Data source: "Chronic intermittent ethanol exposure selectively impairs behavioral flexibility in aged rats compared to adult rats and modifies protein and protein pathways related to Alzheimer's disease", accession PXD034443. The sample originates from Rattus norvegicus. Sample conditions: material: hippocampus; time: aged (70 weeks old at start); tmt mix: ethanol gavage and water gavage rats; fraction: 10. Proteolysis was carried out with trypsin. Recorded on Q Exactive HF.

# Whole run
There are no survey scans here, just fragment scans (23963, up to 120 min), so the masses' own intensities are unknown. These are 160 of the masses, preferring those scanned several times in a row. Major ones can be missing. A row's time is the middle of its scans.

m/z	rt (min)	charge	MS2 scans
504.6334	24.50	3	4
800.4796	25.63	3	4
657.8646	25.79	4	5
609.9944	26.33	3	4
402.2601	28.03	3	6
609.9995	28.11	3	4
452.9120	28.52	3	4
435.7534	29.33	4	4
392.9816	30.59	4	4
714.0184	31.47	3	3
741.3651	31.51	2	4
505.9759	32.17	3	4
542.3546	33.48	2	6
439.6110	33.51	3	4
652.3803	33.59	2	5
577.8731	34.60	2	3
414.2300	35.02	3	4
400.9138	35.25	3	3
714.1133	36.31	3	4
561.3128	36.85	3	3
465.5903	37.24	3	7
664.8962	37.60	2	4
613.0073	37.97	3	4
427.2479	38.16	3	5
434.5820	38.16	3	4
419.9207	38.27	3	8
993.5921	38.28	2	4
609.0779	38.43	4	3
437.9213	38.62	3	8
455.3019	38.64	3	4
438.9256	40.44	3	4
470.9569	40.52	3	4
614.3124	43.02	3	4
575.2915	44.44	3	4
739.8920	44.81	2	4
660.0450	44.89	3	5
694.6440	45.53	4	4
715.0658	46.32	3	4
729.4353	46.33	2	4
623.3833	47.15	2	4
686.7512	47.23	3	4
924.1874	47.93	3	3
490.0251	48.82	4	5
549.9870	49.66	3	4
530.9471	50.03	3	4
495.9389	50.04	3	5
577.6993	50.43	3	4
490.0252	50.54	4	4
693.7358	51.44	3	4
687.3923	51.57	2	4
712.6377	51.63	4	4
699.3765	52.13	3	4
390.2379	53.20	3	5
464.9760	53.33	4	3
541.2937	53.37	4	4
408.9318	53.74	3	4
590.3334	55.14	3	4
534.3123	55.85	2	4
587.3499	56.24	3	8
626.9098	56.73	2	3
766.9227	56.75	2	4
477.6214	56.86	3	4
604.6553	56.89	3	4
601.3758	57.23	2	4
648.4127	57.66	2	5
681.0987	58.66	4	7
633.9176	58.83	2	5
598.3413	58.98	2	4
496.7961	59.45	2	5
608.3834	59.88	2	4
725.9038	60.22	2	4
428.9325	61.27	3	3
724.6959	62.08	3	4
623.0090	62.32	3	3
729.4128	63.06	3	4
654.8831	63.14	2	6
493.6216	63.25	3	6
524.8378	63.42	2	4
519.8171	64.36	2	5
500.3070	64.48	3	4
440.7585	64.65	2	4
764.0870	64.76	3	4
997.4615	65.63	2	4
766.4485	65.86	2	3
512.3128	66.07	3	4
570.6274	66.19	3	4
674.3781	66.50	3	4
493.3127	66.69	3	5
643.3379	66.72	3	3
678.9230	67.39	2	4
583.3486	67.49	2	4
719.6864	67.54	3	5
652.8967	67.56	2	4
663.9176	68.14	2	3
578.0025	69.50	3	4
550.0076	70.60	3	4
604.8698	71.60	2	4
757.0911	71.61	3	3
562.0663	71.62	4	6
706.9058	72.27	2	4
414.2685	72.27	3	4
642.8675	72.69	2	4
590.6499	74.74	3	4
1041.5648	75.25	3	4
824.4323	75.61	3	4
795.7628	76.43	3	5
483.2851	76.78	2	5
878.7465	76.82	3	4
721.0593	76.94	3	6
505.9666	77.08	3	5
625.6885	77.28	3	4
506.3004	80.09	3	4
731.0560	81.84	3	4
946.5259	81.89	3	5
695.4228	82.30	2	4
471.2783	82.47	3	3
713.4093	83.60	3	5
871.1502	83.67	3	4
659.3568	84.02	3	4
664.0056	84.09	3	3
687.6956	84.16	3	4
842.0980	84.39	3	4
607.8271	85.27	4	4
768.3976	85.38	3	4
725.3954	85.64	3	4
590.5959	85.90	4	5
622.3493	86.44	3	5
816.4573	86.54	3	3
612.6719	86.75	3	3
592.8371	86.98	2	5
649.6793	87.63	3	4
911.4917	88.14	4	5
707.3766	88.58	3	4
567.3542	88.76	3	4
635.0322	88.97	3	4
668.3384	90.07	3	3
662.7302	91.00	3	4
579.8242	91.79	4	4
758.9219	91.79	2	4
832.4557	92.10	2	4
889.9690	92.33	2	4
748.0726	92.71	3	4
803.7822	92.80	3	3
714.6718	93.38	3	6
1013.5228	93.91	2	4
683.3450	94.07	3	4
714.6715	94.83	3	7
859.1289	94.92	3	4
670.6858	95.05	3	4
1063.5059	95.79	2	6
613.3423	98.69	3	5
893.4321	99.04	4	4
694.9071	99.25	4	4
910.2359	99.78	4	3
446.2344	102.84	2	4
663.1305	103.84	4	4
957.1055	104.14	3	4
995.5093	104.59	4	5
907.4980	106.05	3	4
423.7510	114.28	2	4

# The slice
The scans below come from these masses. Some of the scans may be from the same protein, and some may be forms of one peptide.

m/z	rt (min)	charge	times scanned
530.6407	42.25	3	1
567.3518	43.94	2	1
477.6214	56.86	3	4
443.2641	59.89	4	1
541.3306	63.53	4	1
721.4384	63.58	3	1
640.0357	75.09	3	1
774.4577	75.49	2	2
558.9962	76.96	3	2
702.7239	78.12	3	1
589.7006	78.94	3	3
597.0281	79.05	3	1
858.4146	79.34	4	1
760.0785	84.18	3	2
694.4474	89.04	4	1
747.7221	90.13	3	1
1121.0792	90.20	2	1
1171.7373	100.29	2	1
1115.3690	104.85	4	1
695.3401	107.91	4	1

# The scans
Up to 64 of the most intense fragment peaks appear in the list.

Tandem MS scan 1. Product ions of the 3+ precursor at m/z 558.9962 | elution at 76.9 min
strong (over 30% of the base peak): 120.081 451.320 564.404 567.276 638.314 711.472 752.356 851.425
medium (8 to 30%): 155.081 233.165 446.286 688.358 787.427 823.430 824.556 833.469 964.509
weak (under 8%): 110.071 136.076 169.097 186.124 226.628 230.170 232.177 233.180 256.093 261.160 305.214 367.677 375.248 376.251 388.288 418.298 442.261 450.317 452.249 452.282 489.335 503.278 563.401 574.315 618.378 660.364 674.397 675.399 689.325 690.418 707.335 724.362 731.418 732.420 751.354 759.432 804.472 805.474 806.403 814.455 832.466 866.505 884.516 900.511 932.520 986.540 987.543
Explained peaks:
mz,ion
451.320,y1 +K[TMTpro]
564.404,y2 +L
711.472,y3 +F
824.556,y4 +L
452.249,b1 +[TMTpro]-M[Oxidation]
567.276,b2 +D
638.314,b3 +A
752.356,b4 +N
851.425,b5 +V
964.509,b6 +L
503.278,b2-CH4SO
574.315,b3-CH4SO
688.358,b4-CH4SO
787.427,b5-CH4SO
900.511,b6-CH4SO
724.362,a4
823.430,a5
233.165,internal LF-CO
261.160,internal LF
120.081,imm F
305.214,intact tag
Leading candidate: [TMTpro]-M[Oxidation]DANVLFLK[TMTpro], probability 99%
Source protein: Sulfotransferase 4A1 (Sult4a1, P63047)

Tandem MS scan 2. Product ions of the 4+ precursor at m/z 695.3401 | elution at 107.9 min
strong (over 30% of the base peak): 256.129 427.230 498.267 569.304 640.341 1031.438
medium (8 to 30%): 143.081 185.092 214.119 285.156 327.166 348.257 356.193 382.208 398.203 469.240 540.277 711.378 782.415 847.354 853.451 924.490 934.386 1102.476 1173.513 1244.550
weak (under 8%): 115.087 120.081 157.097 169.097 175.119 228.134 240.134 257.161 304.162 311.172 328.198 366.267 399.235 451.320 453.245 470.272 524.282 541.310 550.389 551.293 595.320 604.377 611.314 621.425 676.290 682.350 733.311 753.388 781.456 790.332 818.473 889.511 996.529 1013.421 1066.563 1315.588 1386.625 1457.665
Explained peaks:
mz,ion
175.119,y1 +R
304.162,y2 +E
676.290,y6
733.311,y7 +G
790.332,y8 +G
847.354,y9 +G
934.386,y10 +S
1031.438,y11 +P
1102.476,y12 +A
1173.513,y13 +A
1244.550,y14 +A
1315.588,y15 +A
1386.625,y16 +A
1457.665,y17 +A
185.092,b2 +[Acetyl]-AA
256.129,b3 +A
327.166,b4 +A
398.203,b5 +A
469.240,b6 +A
540.277,b7 +A
611.314,b8 +A
682.350,b9 +A
753.388,b10 +A
1013.421,y11-H2O
157.097,a2
228.134,a3
115.087,internal AA-CO
143.081,internal AA
169.097,internal AP
214.119,internal AAA
240.134,internal AAP
285.156,internal AAAA
311.172,internal AAAP
Leading candidate: [Acetyl]-AAAAAAAAAAAAAAAAAAAAAAAAPSGGGGGEEER, probability 99%
Source protein: Isoform B of Methyl-CpG-binding protein 2 (Mecp2, Q00566-2)

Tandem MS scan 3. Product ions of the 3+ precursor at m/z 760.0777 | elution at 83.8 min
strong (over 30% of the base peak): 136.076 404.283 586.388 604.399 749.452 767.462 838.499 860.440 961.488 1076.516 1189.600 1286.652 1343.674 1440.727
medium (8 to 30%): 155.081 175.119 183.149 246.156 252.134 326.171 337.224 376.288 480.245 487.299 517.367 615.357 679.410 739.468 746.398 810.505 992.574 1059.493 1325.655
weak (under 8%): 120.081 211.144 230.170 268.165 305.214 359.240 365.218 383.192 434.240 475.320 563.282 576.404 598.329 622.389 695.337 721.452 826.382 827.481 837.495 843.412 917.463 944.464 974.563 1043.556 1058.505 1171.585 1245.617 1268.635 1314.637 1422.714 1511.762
Explained peaks:
mz,ion
175.119,y1 +R
246.156,y2 +A
359.240,y3 +L
487.299,y4 +Q
615.357,y5 +Q
746.398,y6 +M
860.440,y7 +N
961.488,y8 +T
1076.516,y9 +D
1189.600,y10 +L
1286.652,y11 +P
1343.674,y12 +G
1440.727,y13 +P
1511.762,y14 +A
404.283,b1 +[TMTpro]-V
517.367,b2 +L
604.399,b3 +S
767.462,b4 +Y
838.499,b5 +A
992.574,b7 +PG
598.329,y5-NH3
843.412,y7-NH3
944.464,y8-NH3
1058.505,y9-H2O
1059.493,y9-NH3
1171.585,y10-H2O
1268.635,y11-H2O
1325.655,y12-H2O
1422.714,y13-H2O
586.388,b3-H2O
749.452,b4-H2O
974.563,b7-H2O
376.288,a1
576.404,a3
739.468,a4
810.505,a5
155.081,internal PG
183.149,internal PL-CO
211.144,internal PL
252.134,internal PGP
268.165,internal GPL
326.171,internal PLD
365.218,internal PGPL
383.192,internal GPLD
480.245,internal PGPLD
136.076,imm Y
305.214,intact tag
Leading candidate: [TMTpro]-VLSYAPGPLDTNMQQLAR, probability 99%
Source protein: Sepiapterin reductase (Spr, P18297)

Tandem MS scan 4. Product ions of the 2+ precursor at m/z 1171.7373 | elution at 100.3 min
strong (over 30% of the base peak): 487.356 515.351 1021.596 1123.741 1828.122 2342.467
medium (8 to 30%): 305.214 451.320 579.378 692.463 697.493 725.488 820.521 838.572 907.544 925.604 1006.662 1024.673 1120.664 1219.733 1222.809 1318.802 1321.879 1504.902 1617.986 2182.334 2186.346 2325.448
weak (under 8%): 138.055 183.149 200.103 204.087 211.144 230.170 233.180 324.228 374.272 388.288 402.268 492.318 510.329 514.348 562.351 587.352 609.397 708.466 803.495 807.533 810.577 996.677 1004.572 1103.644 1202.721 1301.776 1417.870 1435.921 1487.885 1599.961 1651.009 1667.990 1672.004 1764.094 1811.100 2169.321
Explained peaks:
mz,ion
451.320,y1 +K[TMTpro]
579.378,y2 +Q
692.463,y3 +L
820.521,y4 +Q
1021.596,y6 +NS
1120.664,y7 +V
1219.733,y8 +V
1318.802,y9 +V
1417.870,y10 +V
1504.902,y11 +S
1617.986,y12 +L
1828.122,y14 +PL
402.268,b1 +[TMTpro]-P
515.351,b2 +I
725.488,b4 +PL
838.572,b5 +L
925.604,b6 +S
1024.673,b7 +V
1123.741,b8 +V
1222.809,b9 +V
1321.879,b10 +V
1435.921,b11 +N
1651.009,b13 +SQ
1764.094,b14 +L
562.351,y2-NH3
803.495,y4-NH3
1004.572,y6-NH3
1103.644,y7-NH3
1301.776,y9-NH3
1487.885,y11-NH3
1599.961,y12-H2O
1811.100,y14-NH3
1006.662,b7-H2O
374.272,a1
487.356,a2
697.493,a4
810.577,a5
996.677,a7
2342.467,prec
183.149,internal IP-CO
211.144,internal IP
324.228,internal IPL
510.329,internal PLLSV
609.397,internal PLLSVV
305.214,intact tag
Leading candidate: [TMTpro]-PIPLLSVVVVNSQLQK[TMTpro], probability 99%
Source protein: Acyl-coenzyme A thioesterase THEM4 (Them4, Q566R0)

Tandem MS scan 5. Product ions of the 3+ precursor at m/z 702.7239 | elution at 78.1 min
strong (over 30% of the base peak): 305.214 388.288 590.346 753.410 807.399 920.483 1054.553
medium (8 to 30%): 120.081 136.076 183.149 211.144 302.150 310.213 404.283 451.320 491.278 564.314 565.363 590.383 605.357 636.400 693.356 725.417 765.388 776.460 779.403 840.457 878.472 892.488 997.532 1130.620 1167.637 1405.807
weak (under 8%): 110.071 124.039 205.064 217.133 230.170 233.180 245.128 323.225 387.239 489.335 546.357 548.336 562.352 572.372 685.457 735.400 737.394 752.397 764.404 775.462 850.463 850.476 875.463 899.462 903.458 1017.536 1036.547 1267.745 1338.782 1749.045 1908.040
Explained peaks:
mz,ion
451.320,y1 +K[TMTpro]
565.363,y2 +N
636.400,y3 +A
840.457,y5 +GM[Oxidation]
491.278,b2 +[TMTpro]-GE
590.346,b3 +V
753.410,b4 +Y
850.463,b5 +P
997.532,b6 +F
1054.553,b7 +G
1167.637,b8 +I
548.336,y2-NH3
776.460,y5-CH4SO
735.400,b4-H2O
1036.547,b7-H2O
562.352,a3
725.417,a4
302.150,internal PFG
120.081,imm F
136.076,imm Y
305.214,intact tag
Leading candidate: [TMTpro]-GEVYPFGIVGM[Oxidation]ANK[TMTpro], probability 99%
Source protein: Cold shock domain-containing protein E1 (Csde1, P18395)

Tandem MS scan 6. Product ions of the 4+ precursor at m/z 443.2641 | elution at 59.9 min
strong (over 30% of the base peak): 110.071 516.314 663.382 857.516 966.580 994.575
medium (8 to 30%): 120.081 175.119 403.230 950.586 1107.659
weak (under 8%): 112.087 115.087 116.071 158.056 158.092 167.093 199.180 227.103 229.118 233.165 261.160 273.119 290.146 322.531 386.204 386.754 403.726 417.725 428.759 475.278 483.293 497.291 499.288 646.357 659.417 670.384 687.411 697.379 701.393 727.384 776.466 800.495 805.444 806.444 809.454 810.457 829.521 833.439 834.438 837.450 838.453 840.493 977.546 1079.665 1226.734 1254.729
Explained peaks:
mz,ion
175.119,y1 +R
290.146,y2 +D
403.230,y3 +L
516.314,y4 +L
663.382,y5 +F
776.466,y6 +I
687.411,b3 +[TMTpro]-RPE
800.495,b4 +I
857.516,b5 +G
994.575,b6 +H
1107.659,b7 +I
1254.729,b8 +F
158.092,y1-NH3
273.119,y2-NH3
386.204,y3-NH3
499.288,y4-NH3
646.357,y5-NH3
670.384,b3-NH3
840.493,b5-NH3
977.546,b6-NH3
659.417,a3
829.521,a5
966.580,a6
1079.665,a7
1226.734,a8
227.103,internal PE
229.118,internal LD
233.165,internal IF-CO
261.160,internal IF
110.071,imm H
112.087,imm R-NH3
120.081,imm F
Leading candidate: [TMTpro]-RPEIGHIFLLDR, probability 99%
Source protein: Vacuolar protein sorting-associated protein 33B (Vps33b, Q63616)

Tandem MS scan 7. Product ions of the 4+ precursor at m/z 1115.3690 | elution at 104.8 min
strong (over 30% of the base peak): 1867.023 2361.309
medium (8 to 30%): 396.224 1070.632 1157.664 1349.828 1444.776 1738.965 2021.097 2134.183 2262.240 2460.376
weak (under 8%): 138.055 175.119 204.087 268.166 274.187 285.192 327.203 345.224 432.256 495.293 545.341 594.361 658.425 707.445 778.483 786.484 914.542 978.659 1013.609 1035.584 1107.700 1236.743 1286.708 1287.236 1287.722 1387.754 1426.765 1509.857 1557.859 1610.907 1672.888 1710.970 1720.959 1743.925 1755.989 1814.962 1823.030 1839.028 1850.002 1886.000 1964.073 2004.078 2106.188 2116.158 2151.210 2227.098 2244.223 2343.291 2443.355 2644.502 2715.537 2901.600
Explained peaks:
mz,ion
175.119,y1 +R
274.187,y2 +V
345.224,y3 +A
432.256,y4 +S
545.341,y5 +L
658.425,y6 +L
786.484,y7 +Q
914.542,y8 +Q
1013.609,y9 +V
1070.632,y10 +G
1157.664,y11 +S
1286.708,y12 +E
1387.754,y13 +T
1444.776,y14 +G
1557.859,y15 +L
1672.888,y16 +D
1743.925,y17 +A
1814.962,y18 +A
1886.000,y19 +A
978.659,b3 +[TMTpro]-QLK[TMTpro]
1107.700,b4 +E
1236.743,b5 +E
1349.828,b6 +L
1509.857,b7 +C[Carbamidomethyl]
1610.907,b8 +T
1738.965,b9 +Q
1867.023,b10 +Q
1964.073,b11 +P
2021.097,b12 +G
2134.183,b13 +L
2262.240,b14 +Q
2361.309,b15 +V
2460.376,b16 +V
1287.236,b17²⁺ +L
2644.502,b18 +A
2715.537,b19 +A
2901.600,b21 +AD
1426.765,y14-H2O
1287.722,y26-H2O²⁺
1720.959,b9-H2O
1850.002,b10-NH3
2004.078,b12-NH3
2116.158,b13-H2O
2244.223,b14-H2O
2343.291,b15-H2O
2443.355,b16-NH3
1710.970,a9
1839.028,a10
2106.188,a13
268.166,internal PGL
327.203,internal QVV
396.224,internal QPGL
495.293,internal PGLQV
594.361,internal PGLQVV
Leading candidate: [TMTpro]-QLK[TMTpro]EELC[Carbamidomethyl]TQQPGLQVVLAAADLGTESGVQQLLSAVR, probability 98%
Source protein: Sepiapterin reductase (Spr, P18297)

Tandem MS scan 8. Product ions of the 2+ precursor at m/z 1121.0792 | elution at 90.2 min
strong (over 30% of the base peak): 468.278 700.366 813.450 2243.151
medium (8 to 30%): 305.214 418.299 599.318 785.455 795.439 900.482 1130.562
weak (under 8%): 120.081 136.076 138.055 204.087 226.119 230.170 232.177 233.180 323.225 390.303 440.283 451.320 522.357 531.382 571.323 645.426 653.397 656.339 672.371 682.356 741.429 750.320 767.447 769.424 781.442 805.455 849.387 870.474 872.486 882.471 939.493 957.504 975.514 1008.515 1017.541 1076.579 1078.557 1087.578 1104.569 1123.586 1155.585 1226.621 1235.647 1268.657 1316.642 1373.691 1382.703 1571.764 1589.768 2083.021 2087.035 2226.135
Explained peaks:
mz,ion
451.320,y1 +K[TMTpro]
522.357,y2 +A
653.397,y3 +M
1087.578,y7
418.299,b1 +[TMTpro]-L
531.382,b2 +L
645.426,b3 +N
805.455,b4 +C[Carbamidomethyl]
390.303,a1
120.081,imm F
305.214,intact tag
Leading candidate: [TMTpro]-LLNC[Carbamidomethyl]SDFAFTDMAK[TMTpro], probability 90%
Source protein: Vacuolar protein sorting-associated protein 33B (Vps33b, Q63616)

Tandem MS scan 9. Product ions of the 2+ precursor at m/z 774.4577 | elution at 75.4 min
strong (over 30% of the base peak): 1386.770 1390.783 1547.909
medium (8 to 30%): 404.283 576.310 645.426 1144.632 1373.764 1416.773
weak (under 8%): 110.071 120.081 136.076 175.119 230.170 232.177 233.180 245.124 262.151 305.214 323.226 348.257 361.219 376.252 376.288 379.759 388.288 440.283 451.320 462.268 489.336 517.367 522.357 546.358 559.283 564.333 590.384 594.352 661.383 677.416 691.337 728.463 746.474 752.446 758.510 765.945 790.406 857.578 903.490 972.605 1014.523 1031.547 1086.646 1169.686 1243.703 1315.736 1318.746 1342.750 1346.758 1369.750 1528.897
Explained peaks:
mz,ion
175.119,y1 +R
262.151,y2 +S
361.219,y3 +V
462.268,y4 +T
576.310,y5 +N
691.337,y6 +D
790.406,y7 +V
903.490,y8 +I
1031.547,y9 +Q
1144.632,y10 +L
404.283,b1 +[TMTpro]-V
517.367,b2 +L
645.426,b3 +Q
758.510,b4 +I
857.578,b5 +V
972.605,b6 +D
1086.646,b7 +N
245.124,y2-NH3
559.283,y5-NH3
1014.523,y9-NH3
1169.686,b8-H2O
376.288,a1
765.945,prec-NH3²⁺
1547.909,prec
305.214,intact tag
Leading candidate: [TMTpro]-VLQIVDNTVSR, probability 99%
Source protein: Zinc finger E-box binding homeobox 2 (Zeb2, A0A8I6GES1)

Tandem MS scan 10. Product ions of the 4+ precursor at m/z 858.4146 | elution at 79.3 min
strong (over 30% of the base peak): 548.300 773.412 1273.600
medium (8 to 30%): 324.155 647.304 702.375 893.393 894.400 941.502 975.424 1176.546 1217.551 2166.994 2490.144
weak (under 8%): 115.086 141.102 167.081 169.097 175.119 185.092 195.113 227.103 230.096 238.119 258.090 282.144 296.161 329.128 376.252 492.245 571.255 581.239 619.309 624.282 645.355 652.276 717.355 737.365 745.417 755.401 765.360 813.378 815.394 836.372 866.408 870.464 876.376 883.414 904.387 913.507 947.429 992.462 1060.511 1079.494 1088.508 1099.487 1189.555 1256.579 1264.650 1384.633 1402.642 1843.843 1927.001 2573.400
Explained peaks:
mz,ion
175.119,y1 +R
836.372,y6
893.393,y7 +G
992.462,y8 +V
1079.494,y9 +S
1176.546,y10 +P
1273.600,y11 +P
1402.642,y12 +E
1843.843,y16
2166.994,y19 +PPE
2490.144,y22 +PPE
376.252,b1 +[TMTpro]-A
548.300,b3 +GD
645.355,b4 +P
702.375,b5 +G
773.412,b6 +A
870.464,b7 +P
941.502,b8 +A
1264.650,b11 +PPE
1256.579,y11-NH3
1384.633,y12-H2O
755.401,b6-H2O
745.417,a6
913.507,a8
141.102,internal AP-CO
167.081,internal PS-H2O
169.097,internal AP
185.092,internal PS
195.113,internal PP
227.103,internal PE
230.096,internal PC[Carbamidomethyl]-CO
258.090,internal PC[Carbamidomethyl]
282.144,internal PPS
324.155,internal PPE
329.128,internal PC[Carbamidomethyl]A
492.245,internal PAPPE
571.255,internal PC[Carbamidomethyl]ALE
581.239,internal PPEPC[Carbamidomethyl]
647.304,internal PPEPPE
652.276,internal PPEPC[Carbamidomethyl]A
Leading candidate: [TMTpro]-AGDPGAPAPPEPPEPC[Carbamidomethyl]ALEPPSVGPC[Carbamidomethyl]QFER, probability 99%
Source protein: Matrix remodeling associated 7 (Mxra7, A0ABK0M2I8)

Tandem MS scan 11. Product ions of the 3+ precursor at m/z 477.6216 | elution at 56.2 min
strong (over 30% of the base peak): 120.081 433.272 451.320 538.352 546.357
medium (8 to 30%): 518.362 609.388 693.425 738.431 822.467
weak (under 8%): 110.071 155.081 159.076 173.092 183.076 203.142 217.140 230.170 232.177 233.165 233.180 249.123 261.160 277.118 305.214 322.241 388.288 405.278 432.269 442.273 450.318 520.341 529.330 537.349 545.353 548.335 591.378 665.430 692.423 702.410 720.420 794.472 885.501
Explained peaks:
mz,ion
451.320,y1 +K[TMTpro]
538.352,y2 +S
609.388,y3 +A
738.431,y4 +E
885.501,y5 +F
433.272,b1 +[TMTpro]-Q
546.357,b2 +L
693.425,b3 +F
822.467,b4 +E
520.341,y2-H2O
591.378,y3-H2O
720.420,y4-H2O
529.330,b2-NH3
405.278,a1
518.362,a2
665.430,a3
794.472,a4
159.076,internal AS
233.165,internal LF-CO
249.123,internal FE-CO
261.160,internal LF
277.118,internal FE
120.081,imm F
305.214,intact tag
Leading candidate: [TMTpro]-QLFEASK[TMTpro], probability 99%
Source protein: Spectrin, beta, non-erythrocytic 4 (Sptbn4, A0A0G2K677)

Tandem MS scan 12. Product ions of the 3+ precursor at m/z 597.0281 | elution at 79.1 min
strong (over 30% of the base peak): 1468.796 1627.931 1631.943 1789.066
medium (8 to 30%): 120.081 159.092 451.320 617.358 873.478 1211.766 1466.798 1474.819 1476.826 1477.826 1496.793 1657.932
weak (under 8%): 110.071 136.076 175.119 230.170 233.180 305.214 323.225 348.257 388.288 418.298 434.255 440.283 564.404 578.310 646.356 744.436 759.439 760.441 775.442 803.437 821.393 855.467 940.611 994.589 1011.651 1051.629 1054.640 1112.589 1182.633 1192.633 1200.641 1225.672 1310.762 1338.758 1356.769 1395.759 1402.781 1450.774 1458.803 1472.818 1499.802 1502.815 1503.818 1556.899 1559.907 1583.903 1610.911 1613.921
Explained peaks: none
Leading candidate: unidentified

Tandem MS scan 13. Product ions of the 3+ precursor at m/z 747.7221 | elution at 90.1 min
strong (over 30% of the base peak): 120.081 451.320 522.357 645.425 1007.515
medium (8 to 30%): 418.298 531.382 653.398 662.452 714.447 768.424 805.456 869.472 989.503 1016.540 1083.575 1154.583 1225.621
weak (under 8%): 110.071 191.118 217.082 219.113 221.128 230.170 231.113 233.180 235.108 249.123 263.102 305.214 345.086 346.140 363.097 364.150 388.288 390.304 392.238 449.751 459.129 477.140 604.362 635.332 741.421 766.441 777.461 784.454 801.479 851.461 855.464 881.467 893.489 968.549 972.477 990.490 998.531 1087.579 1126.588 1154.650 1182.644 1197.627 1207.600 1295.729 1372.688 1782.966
The same neutral mass as scan 8, in a different charge state and at about the same time. Shared peaks include that scan's b1, b2, b3, b4, y1, y2, y3 and y7.
Explained peaks:
mz,ion
451.320,y1 +K[TMTpro]
522.357,y2 +A
653.398,y3 +M
768.424,y4 +D
869.472,y5 +T
1016.540,y6 +F
1087.579,y7 +A
418.298,b1 +[TMTpro]-L
531.382,b2 +L
645.425,b3 +N
805.456,b4 +C[Carbamidomethyl]
1007.515,b6 +SD
1154.583,b7 +F
1225.621,b8 +A
1372.688,b9 +F
851.461,y5-H2O
998.531,y6-H2O
989.503,b6-H2O
990.490,b6-NH3
1207.600,b8-H2O
390.304,a1
777.461,a4
1126.588,a7
1197.627,a8
191.118,internal FA-CO
217.082,internal TD
219.113,internal FA
221.128,internal FT-CO
231.113,internal FT-H2O
235.108,internal DF-CO
249.123,internal FT
263.102,internal DF
345.086,internal C[Carbamidomethyl]SD-H2O
346.140,internal FTD-H2O
363.097,internal C[Carbamidomethyl]SD
364.150,internal FTD
477.140,internal NC[Carbamidomethyl]SD
120.081,imm F
305.214,intact tag
Leading candidate: [TMTpro]-LLNC[Carbamidomethyl]SDFAFTDMAK[TMTpro], probability 99%
Source protein: Vacuolar protein sorting-associated protein 33B (Vps33b, Q63616)

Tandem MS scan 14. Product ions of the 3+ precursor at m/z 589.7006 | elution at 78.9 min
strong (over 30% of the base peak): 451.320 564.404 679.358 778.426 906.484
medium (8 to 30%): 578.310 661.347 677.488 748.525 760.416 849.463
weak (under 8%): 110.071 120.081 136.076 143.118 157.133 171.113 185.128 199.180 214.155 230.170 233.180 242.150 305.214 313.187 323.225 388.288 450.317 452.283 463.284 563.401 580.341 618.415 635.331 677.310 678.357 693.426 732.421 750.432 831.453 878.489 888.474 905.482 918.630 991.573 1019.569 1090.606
Explained peaks:
mz,ion
451.320,y1 +K[TMTpro]
564.404,y2 +I
677.488,y3 +L
748.525,y4 +A
918.630,y6 +GI
463.284,b2 +[TMTpro]-GT
578.310,b3 +D
679.358,b4 +T
778.426,b5 +V
849.463,b6 +A
906.484,b7 +G
1019.569,b8 +I
1090.606,b9 +A
661.347,b4-H2O
760.416,b5-H2O
831.453,b6-H2O
888.474,b7-H2O
750.432,a5
878.489,a7
991.573,a8
143.118,internal VA-CO
157.133,internal IA-CO
171.113,internal VA
185.128,internal IA
242.150,internal AGI
313.187,internal AGIA
305.214,intact tag
Leading candidate: [TMTpro]-GTDTVAGIALIK[TMTpro], probability 99%
Source protein: Nicotinamide phosphoribosyltransferase (Nampt, Q80Z29)

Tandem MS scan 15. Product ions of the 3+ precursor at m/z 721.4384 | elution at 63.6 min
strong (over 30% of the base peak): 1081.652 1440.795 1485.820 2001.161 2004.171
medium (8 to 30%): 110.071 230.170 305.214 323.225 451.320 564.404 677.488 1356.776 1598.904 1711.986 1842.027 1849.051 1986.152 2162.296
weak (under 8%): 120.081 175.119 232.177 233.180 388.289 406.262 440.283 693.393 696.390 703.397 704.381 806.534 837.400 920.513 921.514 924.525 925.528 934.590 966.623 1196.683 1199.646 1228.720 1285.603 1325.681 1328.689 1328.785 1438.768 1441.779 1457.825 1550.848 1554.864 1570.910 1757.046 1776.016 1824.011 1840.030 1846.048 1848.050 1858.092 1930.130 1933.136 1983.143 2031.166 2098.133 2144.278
Explained peaks:
mz,ion
451.320,y1 +K[TMTpro]
564.404,y2 +I
677.488,y3 +L
806.534,y4 +E
934.590,y5 +Q
1196.683,y7 +DF
1757.046,y9 +K[TMTpro]Q
406.262,b1 +[TMTpro]-T
966.623,b3 +K[TMTpro]Q
1081.652,b4 +D
1228.720,b5 +F
1356.776,b6 +Q
1485.820,b7 +E
1598.904,b8 +L
1711.986,b9 +I
1328.785,a6
1457.825,a7
1570.910,a8
2162.296,prec
120.081,imm F
305.214,intact tag
Leading candidate: [TMTpro]-TK[TMTpro]QDFQELIK[TMTpro], probability 99%
Source protein: Vacuolar protein sorting-associated protein 33B (Vps33b, Q63616)

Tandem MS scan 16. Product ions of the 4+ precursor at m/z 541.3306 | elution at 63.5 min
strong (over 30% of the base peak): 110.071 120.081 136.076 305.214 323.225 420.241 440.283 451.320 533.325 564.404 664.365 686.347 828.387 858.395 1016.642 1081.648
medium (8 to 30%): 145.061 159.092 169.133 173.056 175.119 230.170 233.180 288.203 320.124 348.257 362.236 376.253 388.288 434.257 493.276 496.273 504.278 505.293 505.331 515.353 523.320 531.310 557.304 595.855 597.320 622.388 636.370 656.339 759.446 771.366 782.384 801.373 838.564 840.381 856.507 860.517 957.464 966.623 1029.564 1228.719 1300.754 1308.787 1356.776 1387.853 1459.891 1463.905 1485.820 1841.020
Same neutral mass as scan 15, in a different charge state and at about the same time. Recurring here: that scan's b3, b4, b5, b6, b7, y1 and y2.
Explained peaks:
mz,ion
451.320,y1 +K[TMTpro]
564.404,y2 +I
838.564,b2 +[TMTpro]-TK[TMTpro]
966.623,b3 +Q
1081.648,b4 +D
1228.719,b5 +F
1356.776,b6 +Q
1485.820,b7 +E
120.081,imm F
305.214,intact tag
Leading candidate: [TMTpro]-TK[TMTpro]QDFQELIK[TMTpro], probability 99%
Source protein: Vacuolar protein sorting-associated protein 33B (Vps33b, Q63616)

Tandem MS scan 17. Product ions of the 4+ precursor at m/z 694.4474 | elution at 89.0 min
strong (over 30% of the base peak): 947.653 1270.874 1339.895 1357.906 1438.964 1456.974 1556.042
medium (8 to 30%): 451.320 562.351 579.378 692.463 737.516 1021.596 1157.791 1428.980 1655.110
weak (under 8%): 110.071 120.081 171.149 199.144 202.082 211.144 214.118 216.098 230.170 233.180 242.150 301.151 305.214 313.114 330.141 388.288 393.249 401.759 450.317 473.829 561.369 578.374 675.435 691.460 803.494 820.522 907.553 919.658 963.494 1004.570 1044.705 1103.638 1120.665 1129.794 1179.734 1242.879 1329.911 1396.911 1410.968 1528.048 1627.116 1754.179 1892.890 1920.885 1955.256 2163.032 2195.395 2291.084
Against scan 4, the neutral mass is about 432.30 Da heavier. Recurring here: scan 4's y1, y2, y3, y4, y6 and y7. Shifted by that mass: that scan's b2 to 947.653 (b3 here), b4 to 1157.791 (b5 here), b5 to 1270.874 (b6 here), b6 to 1357.906 (b7 here), b7 to 1456.974 (b8 here).
Explained peaks:
mz,ion
451.320,y1 +K[TMTpro]
579.378,y2 +Q
692.463,y3 +L
820.522,y4 +Q
907.553,y5 +S
1021.596,y6 +N
1120.665,y7 +V
737.516,b1 +[TMTpro]-K[TMTpro]
947.653,b3 +PI
1044.705,b4 +P
1157.791,b5 +L
1270.874,b6 +L
1357.906,b7 +S
1456.974,b8 +V
1556.042,b9 +V
1655.110,b10 +V
1754.179,b11 +V
1955.256,b13 +NS
561.369,y2-H2O
562.351,y2-NH3
675.435,y3-NH3
803.494,y4-NH3
1004.570,y6-NH3
1103.638,y7-NH3
1339.895,b7-H2O
1438.964,b8-H2O
919.658,a3
1129.794,a5
1242.879,a6
1329.911,a7
1428.980,a8
1528.048,a9
1627.116,a10
171.149,internal VV-CO
199.144,internal VV
202.082,internal NS
211.144,internal PI
214.118,internal VN
216.098,internal SQ
242.150,internal QL
301.151,internal VNS
330.141,internal NSQ
305.214,intact tag
Leading candidate: [TMTpro]-K[TMTpro]PIPLLSVVVVNSQLQK[TMTpro], probability 99%
Source protein: Acyl-coenzyme A thioesterase THEM4 (Them4, Q566R0)

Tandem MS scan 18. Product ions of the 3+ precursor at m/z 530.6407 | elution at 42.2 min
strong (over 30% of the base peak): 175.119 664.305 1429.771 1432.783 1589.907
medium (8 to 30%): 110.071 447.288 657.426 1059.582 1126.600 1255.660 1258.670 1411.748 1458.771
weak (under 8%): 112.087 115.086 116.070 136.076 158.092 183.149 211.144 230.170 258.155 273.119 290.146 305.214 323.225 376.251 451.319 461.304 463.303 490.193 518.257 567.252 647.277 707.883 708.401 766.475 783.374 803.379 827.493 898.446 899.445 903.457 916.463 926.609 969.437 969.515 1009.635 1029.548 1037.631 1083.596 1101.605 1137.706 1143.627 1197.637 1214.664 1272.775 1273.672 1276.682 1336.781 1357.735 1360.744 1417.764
Explained peaks:
mz,ion
175.119,y1 +R
290.146,y2 +D
567.252,y5 +GGY
664.305,y6 +P
1143.627,y10
1214.664,y11 +A
376.251,b1 +[TMTpro]-A
447.288,b2 +A
657.426,b4 +PL
926.609,b6 +LR
1137.706,b9 +PGG
708.401,b11²⁺ +YD
158.092,y1-NH3
273.119,y2-NH3
647.277,y6-NH3
803.379,y7-NH3
916.463,y8-NH3
1029.548,y9-NH3
1126.600,y10-NH3
1197.637,y11-NH3
1589.907,prec
490.193,internal PGGYD
112.087,imm R-NH3
136.076,imm Y
305.214,intact tag
Leading candidate: [TMTpro]-AAPLLRPGGYDR, probability 99%
Source protein: Spectrin, beta, non-erythrocytic 4 (Sptbn4, A0A0G2K677)

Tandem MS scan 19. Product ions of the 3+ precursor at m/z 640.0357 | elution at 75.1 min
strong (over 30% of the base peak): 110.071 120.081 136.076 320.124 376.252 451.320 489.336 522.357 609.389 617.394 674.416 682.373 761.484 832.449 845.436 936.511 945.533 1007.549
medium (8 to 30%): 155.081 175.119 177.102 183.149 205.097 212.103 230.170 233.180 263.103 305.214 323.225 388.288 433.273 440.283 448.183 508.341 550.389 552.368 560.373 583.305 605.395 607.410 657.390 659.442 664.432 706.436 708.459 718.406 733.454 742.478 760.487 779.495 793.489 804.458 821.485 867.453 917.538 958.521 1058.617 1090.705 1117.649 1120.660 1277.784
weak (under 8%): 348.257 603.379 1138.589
Explained peaks:
mz,ion
451.320,y1 +K[TMTpro]
508.341,y2 +G
733.454,y4 +PQ
583.305,b2 +[TMTpro]-YD
682.373,b3 +V
845.436,b4 +Y
958.521,b5 +L
440.283,a1
136.076,imm Y
305.214,intact tag
Leading candidate: [TMTpro]-YDVYLINPQGK[TMTpro], probability 99%
Source protein: Isoform B of Methyl-CpG-binding protein 2 (Mecp2, Q00566-2) (or a close relative)

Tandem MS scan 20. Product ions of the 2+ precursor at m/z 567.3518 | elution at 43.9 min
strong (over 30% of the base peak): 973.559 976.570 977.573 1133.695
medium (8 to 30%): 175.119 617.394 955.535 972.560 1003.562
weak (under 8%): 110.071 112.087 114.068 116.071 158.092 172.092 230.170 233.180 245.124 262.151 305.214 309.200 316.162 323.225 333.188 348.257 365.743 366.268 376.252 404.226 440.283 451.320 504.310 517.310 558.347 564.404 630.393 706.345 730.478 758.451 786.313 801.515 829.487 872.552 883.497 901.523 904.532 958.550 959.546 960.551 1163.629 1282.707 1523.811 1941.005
Explained peaks:
mz,ion
175.119,y1 +R
262.151,y2 +S
333.188,y3 +A
404.226,y4 +A
517.310,y5 +L
630.393,y6 +L
758.451,y7 +Q
376.252,b1 +[TMTpro]-A
504.310,b2 +Q
617.394,b3 +L
730.478,b4 +L
801.515,b5 +A
872.552,b6 +A
158.092,y1-NH3
245.124,y2-NH3
316.162,y3-NH3
348.257,a1
558.347,prec-H2O²⁺
1133.695,prec
112.087,imm R-NH3
305.214,intact tag
Leading candidate: [TMTpro]-AQLLAASR, probability 99%
Source protein: Spectrin, beta, non-erythrocytic 4 (Sptbn4, A0A0G2K677)

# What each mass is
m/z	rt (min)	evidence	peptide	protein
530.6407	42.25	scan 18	[TMTpro]-AAPLLRPGGYDR	Sptbn4
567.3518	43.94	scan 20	[TMTpro]-AQLLAASR	Sptbn4
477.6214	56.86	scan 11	[TMTpro]-QLFEASK[TMTpro]	Sptbn4
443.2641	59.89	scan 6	[TMTpro]-RPEIGHIFLLDR	Vps33b
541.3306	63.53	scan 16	[TMTpro]-TK[TMTpro]QDFQELIK[TMTpro]	Vps33b
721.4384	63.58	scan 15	[TMTpro]-TK[TMTpro]QDFQELIK[TMTpro]	Vps33b
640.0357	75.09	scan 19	[TMTpro]-YDVYLINPQGK[TMTpro]	Mecp2 (or a close relative)
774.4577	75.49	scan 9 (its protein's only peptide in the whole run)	[TMTpro]-VLQIVDNTVSR	Zeb2 (rests on one peptide)
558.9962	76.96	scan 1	[TMTpro]-M[Oxidation]DANVLFLK[TMTpro]	Sult4a1
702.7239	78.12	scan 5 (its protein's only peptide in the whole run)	[TMTpro]-GEVYPFGIVGM[Oxidation]ANK[TMTpro]	Csde1 (rests on one peptide)
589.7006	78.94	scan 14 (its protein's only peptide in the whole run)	[TMTpro]-GTDTVAGIALIK[TMTpro]	Nampt (rests on one peptide)
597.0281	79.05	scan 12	unknown	-
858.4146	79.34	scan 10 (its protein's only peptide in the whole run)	[TMTpro]-AGDPGAPAPPEPPEPC[Carbamidomethyl]ALEPPSVGPC[Carbamidomethyl]QFER	Mxra7 (rests on one peptide)
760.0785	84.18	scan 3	[TMTpro]-VLSYAPGPLDTNMQQLAR	Spr
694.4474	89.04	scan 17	[TMTpro]-K[TMTpro]PIPLLSVVVVNSQLQK[TMTpro]	Them4
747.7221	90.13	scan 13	[TMTpro]-LLNC[Carbamidomethyl]SDFAFTDMAK[TMTpro]	Vps33b
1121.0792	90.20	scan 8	[TMTpro]-LLNC[Carbamidomethyl]SDFAFTDMAK[TMTpro]	Vps33b
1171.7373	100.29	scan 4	[TMTpro]-PIPLLSVVVVNSQLQK[TMTpro]	Them4
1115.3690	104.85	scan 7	[TMTpro]-QLK[TMTpro]EELC[Carbamidomethyl]TQQPGLQVVLAAADLGTESGVQQLLSAVR	Spr
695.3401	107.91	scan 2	[Acetyl]-AAAAAAAAAAAAAAAAAAAAAAAAPSGGGGGEEER	Mecp2

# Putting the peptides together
- Scans 2 and 19: 2 peptides of Isoform B of Methyl-CpG-binding protein 2 (Mecp2, Q00566-2). These scans cover residues 2-36 and 148-158 of its 520 residues. 1 of the peptides could also come from a close relative.
- Scans 3 and 7: 2 peptides of Sepiapterin reductase (Spr, P18297). These scans cover residues 50-85 and 194-211 of its 262 residues.
- Scans 4 and 17: 2 peptides of Acyl-coenzyme A thioesterase THEM4 (Them4, Q566R0). These scans cover residues 176-192 of its 230 residues.
- Scans 6, 8, 13, 15 and 16: 3 peptides of Vacuolar protein sorting-associated protein 33B (Vps33b, Q63616). These scans cover residues 222-233, 356-365 and 543-556 of its 617 residues.
- Scans 11, 18 and 20: 3 peptides of Spectrin, beta, non-erythrocytic 4 (Sptbn4, A0A0G2K677). These scans cover residues 1449-1455, 1871-1878 and 2188-2199 of its 2609 residues.